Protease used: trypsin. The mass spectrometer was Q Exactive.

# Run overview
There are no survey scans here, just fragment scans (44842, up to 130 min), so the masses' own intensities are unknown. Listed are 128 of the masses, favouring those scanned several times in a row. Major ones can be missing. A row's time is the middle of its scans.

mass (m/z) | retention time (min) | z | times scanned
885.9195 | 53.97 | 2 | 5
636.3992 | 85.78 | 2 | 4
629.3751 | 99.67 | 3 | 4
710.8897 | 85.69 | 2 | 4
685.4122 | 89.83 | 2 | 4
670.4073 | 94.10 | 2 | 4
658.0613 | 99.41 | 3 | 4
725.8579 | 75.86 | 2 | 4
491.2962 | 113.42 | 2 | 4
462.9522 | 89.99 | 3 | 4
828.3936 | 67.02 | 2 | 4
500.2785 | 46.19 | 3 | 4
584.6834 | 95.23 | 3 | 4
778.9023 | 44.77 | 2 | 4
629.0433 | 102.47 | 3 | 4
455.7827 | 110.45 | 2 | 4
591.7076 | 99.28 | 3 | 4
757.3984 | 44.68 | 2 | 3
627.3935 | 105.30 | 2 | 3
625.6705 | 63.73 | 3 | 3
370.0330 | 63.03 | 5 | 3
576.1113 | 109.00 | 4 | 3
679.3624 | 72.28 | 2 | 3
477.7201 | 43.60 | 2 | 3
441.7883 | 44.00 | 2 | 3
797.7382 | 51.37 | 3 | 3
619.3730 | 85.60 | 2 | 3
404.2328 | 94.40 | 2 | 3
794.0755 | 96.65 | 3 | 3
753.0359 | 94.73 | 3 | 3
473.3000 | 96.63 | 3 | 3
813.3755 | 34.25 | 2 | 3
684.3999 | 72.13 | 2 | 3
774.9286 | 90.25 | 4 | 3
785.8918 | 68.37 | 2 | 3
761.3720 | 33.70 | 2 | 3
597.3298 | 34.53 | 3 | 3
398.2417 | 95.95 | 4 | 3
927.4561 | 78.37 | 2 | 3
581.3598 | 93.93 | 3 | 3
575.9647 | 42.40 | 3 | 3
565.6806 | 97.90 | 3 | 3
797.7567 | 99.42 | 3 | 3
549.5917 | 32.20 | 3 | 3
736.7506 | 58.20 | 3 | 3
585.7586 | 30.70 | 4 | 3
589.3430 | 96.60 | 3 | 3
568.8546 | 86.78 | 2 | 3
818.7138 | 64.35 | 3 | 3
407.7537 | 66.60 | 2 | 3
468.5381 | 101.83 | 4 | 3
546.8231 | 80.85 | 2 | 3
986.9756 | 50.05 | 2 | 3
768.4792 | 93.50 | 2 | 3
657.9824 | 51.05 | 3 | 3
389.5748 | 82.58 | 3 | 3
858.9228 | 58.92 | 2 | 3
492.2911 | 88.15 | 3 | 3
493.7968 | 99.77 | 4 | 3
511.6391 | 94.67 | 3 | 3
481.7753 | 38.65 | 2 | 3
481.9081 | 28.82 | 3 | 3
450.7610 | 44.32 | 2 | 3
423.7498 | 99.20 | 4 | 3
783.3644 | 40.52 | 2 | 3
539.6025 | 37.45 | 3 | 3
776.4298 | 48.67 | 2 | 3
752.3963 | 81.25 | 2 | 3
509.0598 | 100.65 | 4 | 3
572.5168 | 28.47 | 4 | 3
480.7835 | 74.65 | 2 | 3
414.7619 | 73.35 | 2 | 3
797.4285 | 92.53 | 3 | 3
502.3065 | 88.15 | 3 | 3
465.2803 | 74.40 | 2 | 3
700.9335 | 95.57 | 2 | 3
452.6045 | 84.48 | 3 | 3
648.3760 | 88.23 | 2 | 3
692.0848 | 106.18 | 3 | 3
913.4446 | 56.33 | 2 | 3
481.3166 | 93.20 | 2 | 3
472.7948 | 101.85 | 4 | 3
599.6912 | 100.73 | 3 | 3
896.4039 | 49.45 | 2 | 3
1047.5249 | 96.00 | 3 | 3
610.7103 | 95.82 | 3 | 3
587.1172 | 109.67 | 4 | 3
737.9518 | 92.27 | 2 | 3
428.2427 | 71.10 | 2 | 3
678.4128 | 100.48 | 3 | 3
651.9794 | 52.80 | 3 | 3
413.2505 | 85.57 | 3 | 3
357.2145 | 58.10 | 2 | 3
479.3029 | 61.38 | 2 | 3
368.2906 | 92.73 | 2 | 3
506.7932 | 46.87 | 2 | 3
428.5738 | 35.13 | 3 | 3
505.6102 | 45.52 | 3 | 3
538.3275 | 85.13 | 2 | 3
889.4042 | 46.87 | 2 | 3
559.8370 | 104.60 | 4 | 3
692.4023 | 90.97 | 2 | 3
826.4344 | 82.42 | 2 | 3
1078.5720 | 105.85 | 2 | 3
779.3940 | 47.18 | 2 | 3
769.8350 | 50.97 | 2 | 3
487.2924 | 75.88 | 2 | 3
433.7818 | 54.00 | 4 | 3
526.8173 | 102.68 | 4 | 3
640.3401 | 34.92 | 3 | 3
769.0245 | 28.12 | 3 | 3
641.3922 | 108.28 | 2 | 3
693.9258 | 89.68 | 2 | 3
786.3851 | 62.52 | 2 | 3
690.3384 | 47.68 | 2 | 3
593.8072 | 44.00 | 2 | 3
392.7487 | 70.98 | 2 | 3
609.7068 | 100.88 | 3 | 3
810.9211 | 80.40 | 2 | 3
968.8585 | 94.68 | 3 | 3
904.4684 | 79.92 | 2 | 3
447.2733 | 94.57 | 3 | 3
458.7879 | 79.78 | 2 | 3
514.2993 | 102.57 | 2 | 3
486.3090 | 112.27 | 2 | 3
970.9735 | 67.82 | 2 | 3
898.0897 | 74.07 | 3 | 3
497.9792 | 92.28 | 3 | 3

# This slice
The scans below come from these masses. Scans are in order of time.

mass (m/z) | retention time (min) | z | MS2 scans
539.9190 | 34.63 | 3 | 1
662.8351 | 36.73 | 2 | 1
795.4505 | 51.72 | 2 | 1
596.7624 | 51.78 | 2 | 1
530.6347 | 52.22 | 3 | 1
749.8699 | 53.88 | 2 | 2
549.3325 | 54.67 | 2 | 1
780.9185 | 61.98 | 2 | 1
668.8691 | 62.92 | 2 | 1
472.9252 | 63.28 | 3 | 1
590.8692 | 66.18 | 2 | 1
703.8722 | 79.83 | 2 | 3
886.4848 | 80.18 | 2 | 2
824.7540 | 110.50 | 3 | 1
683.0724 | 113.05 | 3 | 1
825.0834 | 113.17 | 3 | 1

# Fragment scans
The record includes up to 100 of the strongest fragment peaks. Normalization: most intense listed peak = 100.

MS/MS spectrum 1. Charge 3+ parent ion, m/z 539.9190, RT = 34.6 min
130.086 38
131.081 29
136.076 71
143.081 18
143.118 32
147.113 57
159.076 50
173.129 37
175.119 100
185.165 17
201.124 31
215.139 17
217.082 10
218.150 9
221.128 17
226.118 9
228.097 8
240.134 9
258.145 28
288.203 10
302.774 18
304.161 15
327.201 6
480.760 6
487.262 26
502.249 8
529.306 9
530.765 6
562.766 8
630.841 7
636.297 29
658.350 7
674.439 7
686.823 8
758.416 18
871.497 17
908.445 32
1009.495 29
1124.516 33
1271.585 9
Rank 1: TGSTFDTSYRPEEK
Certainty: 99%
Identified fragments:
147.113  y1
502.249  y4
658.350  y5
908.445  y7
1009.495  y8
1124.516  y9
562.766  y9²⁺
1271.585  y10
636.297  y10²⁺
686.823  y11²⁺
159.076  b2
130.086  y1-NH3
258.145  y2-H2O
228.097  b3-H2O
131.081  a2
217.082  internal-DT
136.076  imm Y

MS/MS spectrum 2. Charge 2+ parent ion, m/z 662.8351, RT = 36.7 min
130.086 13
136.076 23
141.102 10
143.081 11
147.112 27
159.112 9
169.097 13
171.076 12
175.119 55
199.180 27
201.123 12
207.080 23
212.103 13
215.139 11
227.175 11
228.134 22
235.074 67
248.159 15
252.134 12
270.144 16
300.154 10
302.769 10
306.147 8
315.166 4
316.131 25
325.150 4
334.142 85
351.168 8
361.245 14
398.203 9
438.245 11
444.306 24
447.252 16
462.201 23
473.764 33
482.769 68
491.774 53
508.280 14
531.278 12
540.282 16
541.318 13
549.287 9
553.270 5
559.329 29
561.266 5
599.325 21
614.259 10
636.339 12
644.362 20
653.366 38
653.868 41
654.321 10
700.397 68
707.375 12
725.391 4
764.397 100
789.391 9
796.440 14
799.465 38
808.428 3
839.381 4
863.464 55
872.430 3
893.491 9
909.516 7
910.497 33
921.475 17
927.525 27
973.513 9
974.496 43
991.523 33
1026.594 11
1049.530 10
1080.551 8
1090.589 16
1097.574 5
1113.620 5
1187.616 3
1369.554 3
Rank 1: M(ox)SVQVGAQM(ox)LTK
Certainty: 99%
Identified fragments:
147.112  y1
248.159  y2
361.245  y3
508.280  y4
636.339  y5
707.375  y6
764.397  y7
863.464  y8
991.523  y9
1090.589  y10
235.074  b2
334.142  b3
462.201  b4
561.266  b5
130.086  y1-NH3
700.397  y7-CH4SO
799.465  y8-CH4SO
927.525  y9-CH4SO
973.513  y9-H2O
974.496  y9-NH3
1026.594  y10-CH4SO
1113.620  y11-CH4SO
171.076  b2-CH4SO
270.144  b3-CH4SO
316.131  b3-H2O
398.203  b4-CH4SO
207.080  a2
306.147  a3
654.321  precursor-NH3²⁺
228.134  internal-VGA
315.166  internal-SVQ

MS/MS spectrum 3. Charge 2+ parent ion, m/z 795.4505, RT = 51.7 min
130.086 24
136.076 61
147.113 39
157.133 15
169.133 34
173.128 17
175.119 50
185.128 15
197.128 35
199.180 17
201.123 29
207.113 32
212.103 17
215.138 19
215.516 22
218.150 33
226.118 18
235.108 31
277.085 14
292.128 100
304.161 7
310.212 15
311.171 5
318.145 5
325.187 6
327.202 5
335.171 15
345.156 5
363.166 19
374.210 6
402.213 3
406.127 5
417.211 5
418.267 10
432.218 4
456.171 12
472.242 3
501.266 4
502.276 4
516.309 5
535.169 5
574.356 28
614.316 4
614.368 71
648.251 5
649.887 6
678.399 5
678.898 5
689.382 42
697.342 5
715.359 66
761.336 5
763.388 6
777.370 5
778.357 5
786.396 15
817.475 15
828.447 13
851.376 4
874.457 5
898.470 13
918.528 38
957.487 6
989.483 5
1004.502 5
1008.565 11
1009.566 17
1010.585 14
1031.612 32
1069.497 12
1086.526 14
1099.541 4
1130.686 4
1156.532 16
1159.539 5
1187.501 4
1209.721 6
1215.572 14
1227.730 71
Rank 1: SFGAPVITKDGVTVAK
Certainty: 99%
Identified fragments:
147.113  y1
218.150  y2
418.267  y4
574.356  y6
689.382  y7
817.475  y8
918.528  y9
1031.612  y10
516.309  y10²⁺
1130.686  y11
1227.730  y12
614.368  y12²⁺
649.887  y13²⁺
678.399  y14²⁺
235.108  b2
292.128  b3
363.166  b4
130.086  y1-NH3
201.123  y2-NH3
1209.721  y12-H2O
345.156  b4-H2O
207.113  a2
335.171  a4
169.133  internal-PV-CO
197.128  internal-PV
215.138  internal-IT
226.118  internal-GAP
310.212  internal-PVI
325.187  internal-GAPV
678.898  y14²⁺ iso1

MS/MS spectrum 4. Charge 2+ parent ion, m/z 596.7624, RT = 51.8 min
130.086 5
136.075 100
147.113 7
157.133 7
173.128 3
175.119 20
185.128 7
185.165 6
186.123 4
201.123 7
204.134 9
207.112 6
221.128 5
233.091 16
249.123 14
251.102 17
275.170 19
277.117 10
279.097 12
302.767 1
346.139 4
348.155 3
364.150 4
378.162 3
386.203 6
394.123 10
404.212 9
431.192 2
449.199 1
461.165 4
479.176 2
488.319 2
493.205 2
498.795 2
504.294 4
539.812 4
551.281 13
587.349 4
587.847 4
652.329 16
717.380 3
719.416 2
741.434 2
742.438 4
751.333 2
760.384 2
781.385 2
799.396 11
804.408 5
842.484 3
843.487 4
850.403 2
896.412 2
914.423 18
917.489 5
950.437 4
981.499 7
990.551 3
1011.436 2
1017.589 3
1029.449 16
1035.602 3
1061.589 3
Rank 1: YDDFTFEAGK
Certainty: 99%
Identified fragments:
147.113  y1
204.134  y2
275.170  y3
404.212  y4
551.281  y5
652.329  y6
799.396  y7
914.423  y8
1029.449  y9
279.097  b2
394.123  b3
130.086  y1-NH3
186.123  y2-H2O
386.203  y4-H2O
781.385  y7-H2O
896.412  y8-H2O
449.199  y8-NH3²⁺
1011.436  y9-H2O
251.102  a2
221.128  internal-FT-CO
249.123  internal-FT
277.117  internal-FE
346.139  internal-DFT-H2O
348.155  internal-FEA
364.150  internal-DFT
479.176  internal-DDFT
136.075  imm Y

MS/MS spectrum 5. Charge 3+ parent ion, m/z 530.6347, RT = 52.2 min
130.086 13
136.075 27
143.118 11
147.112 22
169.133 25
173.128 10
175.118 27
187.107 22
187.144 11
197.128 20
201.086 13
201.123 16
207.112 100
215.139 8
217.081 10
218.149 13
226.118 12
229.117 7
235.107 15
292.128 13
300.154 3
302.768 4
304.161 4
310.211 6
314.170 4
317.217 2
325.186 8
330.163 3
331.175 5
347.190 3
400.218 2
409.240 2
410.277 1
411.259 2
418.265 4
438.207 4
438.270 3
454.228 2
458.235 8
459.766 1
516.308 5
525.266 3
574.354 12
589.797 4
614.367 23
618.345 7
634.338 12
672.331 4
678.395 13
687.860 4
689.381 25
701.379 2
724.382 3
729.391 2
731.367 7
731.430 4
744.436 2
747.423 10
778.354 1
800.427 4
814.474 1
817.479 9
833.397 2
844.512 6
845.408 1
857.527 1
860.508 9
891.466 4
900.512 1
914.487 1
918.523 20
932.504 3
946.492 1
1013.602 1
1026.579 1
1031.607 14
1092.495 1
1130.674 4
Same neutral mass as scan 3, at another charge. Shared peaks include scan 3's y7, y8, y9, y10, y10²⁺, y11, y12²⁺ and y14²⁺.
Rank 1: SFGAPVITKDGVTVAK
Certainty: 99%
Identified fragments:
147.112  y1
218.149  y2
317.217  y3
418.265  y4
574.354  y6
689.381  y7
817.479  y8
409.240  y8²⁺
918.523  y9
459.766  y9²⁺
1031.607  y10
516.308  y10²⁺
1130.674  y11
614.367  y12²⁺
678.395  y14²⁺
235.107  b2
292.128  b3
130.086  y1-NH3
201.123  y2-NH3
900.512  y9-H2O
1013.602  y10-H2O
207.112  a2
169.133  internal-PV-CO
187.144  internal-IT-CO
197.128  internal-PV
215.139  internal-IT
226.118  internal-GAP
310.211  internal-PVI
325.186  internal-GAPV
400.218  internal-KDGV
411.259  internal-PVIT

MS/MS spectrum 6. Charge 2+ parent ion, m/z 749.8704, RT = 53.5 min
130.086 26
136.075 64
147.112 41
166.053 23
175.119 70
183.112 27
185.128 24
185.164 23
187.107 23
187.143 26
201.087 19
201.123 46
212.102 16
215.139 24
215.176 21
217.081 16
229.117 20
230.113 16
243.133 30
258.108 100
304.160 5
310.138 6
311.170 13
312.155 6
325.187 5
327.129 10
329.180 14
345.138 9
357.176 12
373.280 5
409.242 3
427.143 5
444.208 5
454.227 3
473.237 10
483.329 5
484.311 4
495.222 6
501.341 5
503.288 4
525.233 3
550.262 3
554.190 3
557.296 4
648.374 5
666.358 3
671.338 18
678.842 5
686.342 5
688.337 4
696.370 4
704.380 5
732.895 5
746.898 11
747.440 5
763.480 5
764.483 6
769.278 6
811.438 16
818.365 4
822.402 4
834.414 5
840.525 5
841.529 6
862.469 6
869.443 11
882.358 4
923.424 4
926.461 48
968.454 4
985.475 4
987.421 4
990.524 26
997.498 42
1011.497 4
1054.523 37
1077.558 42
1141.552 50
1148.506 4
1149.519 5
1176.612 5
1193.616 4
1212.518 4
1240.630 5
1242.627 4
Rank 1: GAEVSGADYM(ox)QILK selected as M+1
Certainty: 99%
Identified fragments:
147.112  y1
373.280  y3
501.341  y4
648.374  y5
811.438  y6
926.461  y7
997.498  y8
1054.523  y9
1141.552  y10
1240.630  y11
258.108  b3
357.176  b4
444.208  b5
130.086  y1-NH3
483.329  y4-H2O
484.311  y4-NH3
747.440  y6-CH4SO
862.469  y7-CH4SO
990.524  y9-CH4SO
1077.558  y10-CH4SO
230.113  a3
329.180  a4
554.190  internal-DYM(ox)Q
136.075  imm Y

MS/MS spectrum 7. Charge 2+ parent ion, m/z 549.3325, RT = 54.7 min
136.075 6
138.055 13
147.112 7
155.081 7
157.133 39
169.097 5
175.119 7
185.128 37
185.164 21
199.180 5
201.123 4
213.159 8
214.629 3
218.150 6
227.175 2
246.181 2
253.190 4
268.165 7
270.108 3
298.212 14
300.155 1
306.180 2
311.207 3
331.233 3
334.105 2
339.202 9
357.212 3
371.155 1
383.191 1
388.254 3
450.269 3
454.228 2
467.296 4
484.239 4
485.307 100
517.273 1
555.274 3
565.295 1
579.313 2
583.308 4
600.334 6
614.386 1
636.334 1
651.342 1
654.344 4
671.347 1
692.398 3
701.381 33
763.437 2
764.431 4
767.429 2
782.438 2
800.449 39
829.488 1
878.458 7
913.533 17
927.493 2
Rank 1: ALIVTDPGLAK
Certainty: 99%
Identified fragments:
147.112  y1
218.150  y2
331.233  y3
388.254  y4
485.307  y5
600.334  y6
701.381  y7
800.449  y8
913.533  y9
185.128  b2
298.212  b3
767.429  b8
201.123  y2-NH3
583.308  y6-NH3
782.438  y8-H2O
692.398  b7-H2O
157.133  a2
155.081  internal-PG
185.164  internal-IV-CO
199.180  internal-LI-CO
213.159  internal-IV
227.175  internal-LI
268.165  internal-PGL
270.108  internal-DPG
339.202  internal-PGLA
371.155  internal-TDPG
383.191  internal-DPGL

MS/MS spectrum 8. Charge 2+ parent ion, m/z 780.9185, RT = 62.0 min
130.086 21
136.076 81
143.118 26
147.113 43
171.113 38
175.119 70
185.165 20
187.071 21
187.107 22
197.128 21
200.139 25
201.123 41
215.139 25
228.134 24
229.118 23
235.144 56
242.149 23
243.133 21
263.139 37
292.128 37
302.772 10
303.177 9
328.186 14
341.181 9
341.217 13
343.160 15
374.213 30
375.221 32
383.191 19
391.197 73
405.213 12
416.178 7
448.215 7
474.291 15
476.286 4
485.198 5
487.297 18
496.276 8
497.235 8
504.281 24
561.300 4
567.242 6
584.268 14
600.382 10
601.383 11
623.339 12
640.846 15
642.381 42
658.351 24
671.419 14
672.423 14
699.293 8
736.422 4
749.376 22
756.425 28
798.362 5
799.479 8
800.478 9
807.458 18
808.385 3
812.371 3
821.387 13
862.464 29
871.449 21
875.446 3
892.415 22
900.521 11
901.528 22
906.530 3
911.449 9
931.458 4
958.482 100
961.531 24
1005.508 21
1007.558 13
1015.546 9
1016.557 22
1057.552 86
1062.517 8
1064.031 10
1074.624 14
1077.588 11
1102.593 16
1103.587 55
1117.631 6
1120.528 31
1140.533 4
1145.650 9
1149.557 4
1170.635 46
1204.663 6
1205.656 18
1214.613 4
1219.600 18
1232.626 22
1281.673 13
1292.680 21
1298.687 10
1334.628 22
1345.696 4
Rank 1: GETQALVISTLGSER
Certainty: 85%
Identified fragments:
175.119  y1
391.197  y3
448.215  y4
561.300  y5
749.376  y7
862.464  y8
961.531  y9
1074.624  y10
1145.650  y11
187.071  b2
416.178  b4
1170.635  b12

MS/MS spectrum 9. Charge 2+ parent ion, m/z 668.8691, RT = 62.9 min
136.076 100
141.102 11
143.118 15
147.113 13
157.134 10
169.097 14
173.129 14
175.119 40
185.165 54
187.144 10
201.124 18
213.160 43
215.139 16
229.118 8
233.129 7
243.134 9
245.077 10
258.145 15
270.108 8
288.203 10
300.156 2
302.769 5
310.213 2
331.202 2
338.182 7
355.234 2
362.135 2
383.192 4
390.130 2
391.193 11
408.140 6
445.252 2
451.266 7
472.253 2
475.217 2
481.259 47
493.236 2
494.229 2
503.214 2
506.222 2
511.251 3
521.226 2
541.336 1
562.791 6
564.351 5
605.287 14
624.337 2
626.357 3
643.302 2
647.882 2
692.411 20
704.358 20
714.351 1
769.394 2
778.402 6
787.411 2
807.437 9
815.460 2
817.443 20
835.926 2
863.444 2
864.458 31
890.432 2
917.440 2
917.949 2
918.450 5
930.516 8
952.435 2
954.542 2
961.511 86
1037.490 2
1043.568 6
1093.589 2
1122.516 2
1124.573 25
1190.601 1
Rank 1: IVYPGDQLIYR
Certainty: 99%
Identified fragments:
175.119  y1
338.182  y2
451.266  y3
564.351  y4
692.411  y5
807.437  y6
864.458  y7
961.511  y8
481.259  y8²⁺
1124.573  y9
562.791  y9²⁺
213.160  b2
472.253  y8-H2O²⁺
185.165  a2
270.108  internal-PGD
355.234  internal-QLI
511.251  internal-PGDQL
624.337  internal-PGDQLI
136.076  imm Y

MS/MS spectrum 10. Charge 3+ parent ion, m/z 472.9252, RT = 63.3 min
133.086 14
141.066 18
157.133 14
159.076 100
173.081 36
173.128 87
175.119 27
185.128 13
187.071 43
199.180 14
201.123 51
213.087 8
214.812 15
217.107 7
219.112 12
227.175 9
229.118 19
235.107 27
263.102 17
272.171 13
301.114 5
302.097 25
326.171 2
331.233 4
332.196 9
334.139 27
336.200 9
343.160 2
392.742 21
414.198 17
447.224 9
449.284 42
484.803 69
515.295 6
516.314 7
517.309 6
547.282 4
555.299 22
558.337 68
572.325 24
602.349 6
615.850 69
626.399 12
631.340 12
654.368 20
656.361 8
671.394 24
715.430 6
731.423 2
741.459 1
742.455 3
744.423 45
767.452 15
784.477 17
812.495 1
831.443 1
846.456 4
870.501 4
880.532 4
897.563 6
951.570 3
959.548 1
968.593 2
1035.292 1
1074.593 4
Rank 1: DADFALLVGSRPR
Certainty: 99%
Identified fragments:
175.119  y1
272.171  y2
572.325  y5
671.394  y6
336.200  y6²⁺
784.477  y7
392.742  y7²⁺
897.563  y8
449.284  y8²⁺
968.593  y9
484.803  y9²⁺
558.337  y10²⁺
615.850  y11²⁺
187.071  b2
302.097  b3
555.299  y5-NH3
654.368  y6-NH3
767.452  y7-NH3
880.532  y8-NH3
951.570  y9-NH3
159.076  a2
157.133  internal-AL-CO
185.128  internal-AL
199.180  internal-LL-CO
219.112  internal-FA
227.175  internal-LL
235.107  internal-DF-CO
263.102  internal-DF
332.196  internal-FAL
334.139  internal-ADF
447.224  internal-DFAL

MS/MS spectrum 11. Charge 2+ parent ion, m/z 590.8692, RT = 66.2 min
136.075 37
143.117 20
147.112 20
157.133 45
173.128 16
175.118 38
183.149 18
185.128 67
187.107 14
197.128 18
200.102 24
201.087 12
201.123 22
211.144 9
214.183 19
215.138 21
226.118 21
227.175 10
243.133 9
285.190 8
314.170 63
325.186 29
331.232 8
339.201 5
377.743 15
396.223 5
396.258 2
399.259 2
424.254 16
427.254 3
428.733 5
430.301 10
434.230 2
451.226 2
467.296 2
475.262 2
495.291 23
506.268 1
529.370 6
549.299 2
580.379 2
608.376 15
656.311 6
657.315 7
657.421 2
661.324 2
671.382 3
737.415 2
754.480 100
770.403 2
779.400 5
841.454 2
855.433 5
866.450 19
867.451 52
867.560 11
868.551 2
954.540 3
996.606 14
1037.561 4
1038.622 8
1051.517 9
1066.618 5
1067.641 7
Rank 1: LAEIPQVVAIK
Certainty: 99%
Identified fragments:
147.112  y1
331.232  y3
430.301  y4
529.370  y5
657.421  y6
754.480  y7
377.743  y7²⁺
867.560  y8
996.606  y9
1067.641  y10
185.128  b2
314.170  b3
427.254  b4
157.133  a2
399.259  a4
325.186  internal-PQV
339.201  internal-IPQ
424.254  internal-PQVV
495.291  internal-PQVVA
608.376  internal-PQVVAI

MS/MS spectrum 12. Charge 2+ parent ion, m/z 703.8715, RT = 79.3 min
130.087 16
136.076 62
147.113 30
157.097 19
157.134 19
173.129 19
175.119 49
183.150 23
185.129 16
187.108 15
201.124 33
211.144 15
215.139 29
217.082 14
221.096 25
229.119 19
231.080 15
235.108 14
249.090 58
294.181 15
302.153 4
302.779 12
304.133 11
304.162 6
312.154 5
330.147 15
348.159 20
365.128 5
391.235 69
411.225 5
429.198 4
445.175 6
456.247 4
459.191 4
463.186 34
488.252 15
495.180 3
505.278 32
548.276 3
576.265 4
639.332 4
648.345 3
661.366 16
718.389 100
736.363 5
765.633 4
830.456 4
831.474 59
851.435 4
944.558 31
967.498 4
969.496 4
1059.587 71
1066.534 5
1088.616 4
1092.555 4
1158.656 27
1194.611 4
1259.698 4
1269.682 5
Rank 1: M(ox)TVDLLGGVNPFK
Certainty: 99%
Identified fragments:
147.113  y1
294.181  y2
391.235  y3
505.278  y4
661.366  y6
718.389  y7
831.474  y8
944.558  y9
1059.587  y10
1158.656  y11
1259.698  y12
249.090  b2
348.159  b3
463.186  b4
576.265  b5
130.087  y1-NH3
488.252  y4-NH3
231.080  b2-H2O
330.147  b3-H2O
445.175  b4-H2O
221.096  a2
548.276  a5
157.097  internal-GV
173.129  internal-TV-CO
201.124  internal-TV
229.119  internal-DL

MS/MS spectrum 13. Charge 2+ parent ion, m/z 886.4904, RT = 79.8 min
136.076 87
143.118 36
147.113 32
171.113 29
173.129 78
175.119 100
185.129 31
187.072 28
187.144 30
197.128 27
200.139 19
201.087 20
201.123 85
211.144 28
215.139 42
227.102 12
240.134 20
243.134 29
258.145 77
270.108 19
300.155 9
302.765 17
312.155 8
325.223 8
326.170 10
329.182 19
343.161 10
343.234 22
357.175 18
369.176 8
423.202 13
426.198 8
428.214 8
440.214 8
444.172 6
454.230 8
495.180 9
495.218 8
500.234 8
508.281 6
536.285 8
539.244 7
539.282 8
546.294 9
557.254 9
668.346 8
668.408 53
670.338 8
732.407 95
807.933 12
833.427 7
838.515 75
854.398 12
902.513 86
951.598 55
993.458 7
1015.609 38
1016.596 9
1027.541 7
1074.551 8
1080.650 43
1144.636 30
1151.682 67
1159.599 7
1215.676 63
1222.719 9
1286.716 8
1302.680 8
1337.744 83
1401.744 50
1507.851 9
Rank 1: TVGIN(deam)AAEIGLPVITM(ox)R
Certainty: 90%
Identified fragments:
175.119  y1
423.202  y3
536.285  y4
732.407  y6
902.513  y8
1144.636  y10
1215.676  y11
1286.716  y12
1401.744  y13
201.123  b2
258.145  b3
668.408  y6-CH4SO
838.515  y8-CH4SO
951.598  y9-CH4SO
1151.682  y11-CH4SO
1222.719  y12-CH4SO
1337.744  y13-CH4SO
1507.851  y15-CH4SO
240.134  b3-H2O
539.282  b6-H2O
173.129  a2
300.155  internal-IN(deam)A
357.175  internal-GIN(deam)A

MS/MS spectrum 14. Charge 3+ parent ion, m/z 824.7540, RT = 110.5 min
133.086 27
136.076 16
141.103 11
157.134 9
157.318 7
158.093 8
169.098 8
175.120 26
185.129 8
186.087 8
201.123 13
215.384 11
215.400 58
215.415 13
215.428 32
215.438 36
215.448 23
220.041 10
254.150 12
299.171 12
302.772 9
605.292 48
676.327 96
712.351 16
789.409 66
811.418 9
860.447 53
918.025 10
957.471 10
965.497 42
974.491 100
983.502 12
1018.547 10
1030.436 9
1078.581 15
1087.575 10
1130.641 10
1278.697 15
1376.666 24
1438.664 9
Rank 1: APVTEDVIGTISDSINALAEETAR
Certainty: 90%
Identified fragments:
175.120  y1
605.292  y5
676.327  y6
789.409  y7
860.447  y8
974.491  y9
1087.575  y10
1376.666  y13
169.098  b2
712.351  b7
983.502  b10
158.093  y1-NH3
957.471  y9-NH3
965.497  b10-H2O
1078.581  b11-H2O
141.103  a2
157.134  internal-AL-CO
185.129  internal-AL
186.087  internal-NA
201.123  internal-VT
299.171  internal-INA

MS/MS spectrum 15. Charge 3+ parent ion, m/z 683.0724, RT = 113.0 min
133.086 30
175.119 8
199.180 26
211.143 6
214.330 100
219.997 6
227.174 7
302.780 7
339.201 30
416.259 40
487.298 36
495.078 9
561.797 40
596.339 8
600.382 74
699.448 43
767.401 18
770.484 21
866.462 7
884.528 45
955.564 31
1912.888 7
Rank 1: LLPLQSGIGNVANAVLAGLAR
Certainty: 90%
Identified fragments:
175.119  y1
416.259  y4
487.298  y5
600.382  y6
699.448  y7
770.484  y8
884.528  y9
955.564  y10
227.174  b2
199.180  a2
211.143  internal-LP
339.201  internal-PLQ
596.339  internal-PLQSGI

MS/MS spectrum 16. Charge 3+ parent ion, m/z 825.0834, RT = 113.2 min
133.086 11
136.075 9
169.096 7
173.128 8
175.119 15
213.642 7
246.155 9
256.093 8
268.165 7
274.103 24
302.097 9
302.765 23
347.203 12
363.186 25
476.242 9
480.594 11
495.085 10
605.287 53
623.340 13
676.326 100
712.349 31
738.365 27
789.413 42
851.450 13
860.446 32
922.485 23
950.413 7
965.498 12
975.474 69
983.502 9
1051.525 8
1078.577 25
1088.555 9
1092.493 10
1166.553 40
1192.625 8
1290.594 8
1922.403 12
Against scan 14, this peptide measures about 0.99 Da heavier. Shared peaks include scan 14's b2, b7, b10, y1, y5, y6, y7 and y8. Moved by the same mass: scan 14's y9 to 975.474, y10 to 1088.555.
Rank 1: APVTEDVIGTISDSIN(deam)ALAEETAR
Certainty: 99%
Identified fragments:
175.119  y1
246.155  y2
347.203  y3
476.242  y4
605.287  y5
676.326  y6
789.413  y7
860.446  y8
975.474  y9
1088.555  y10
169.096  b2
268.165  b3
712.349  b7
983.502  b10
965.498  b10-H2O
1078.577  b11-H2O

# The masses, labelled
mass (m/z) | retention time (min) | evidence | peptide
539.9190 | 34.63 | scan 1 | TGSTFDTSYRPEEK
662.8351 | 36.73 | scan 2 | M(ox)SVQVGAQM(ox)LTK
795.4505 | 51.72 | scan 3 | SFGAPVITKDGVTVAK
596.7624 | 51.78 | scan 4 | YDDFTFEAGK
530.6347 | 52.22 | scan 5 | SFGAPVITKDGVTVAK
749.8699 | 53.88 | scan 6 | GAEVSGADYM(ox)QILK selected as M+1
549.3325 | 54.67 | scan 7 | ALIVTDPGLAK
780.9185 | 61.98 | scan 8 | GETQALVISTLGSER
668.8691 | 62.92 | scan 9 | IVYPGDQLIYR
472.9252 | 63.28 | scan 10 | DADFALLVGSRPR
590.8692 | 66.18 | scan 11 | LAEIPQVVAIK
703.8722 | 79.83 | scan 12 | M(ox)TVDLLGGVNPFK
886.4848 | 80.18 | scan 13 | TVGIN(deam)AAEIGLPVITM(ox)R
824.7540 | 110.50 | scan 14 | APVTEDVIGTISDSINALAEETAR
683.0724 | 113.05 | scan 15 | LLPLQSGIGNVANAVLAGLAR
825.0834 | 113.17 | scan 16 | APVTEDVIGTISDSIN(deam)ALAEETAR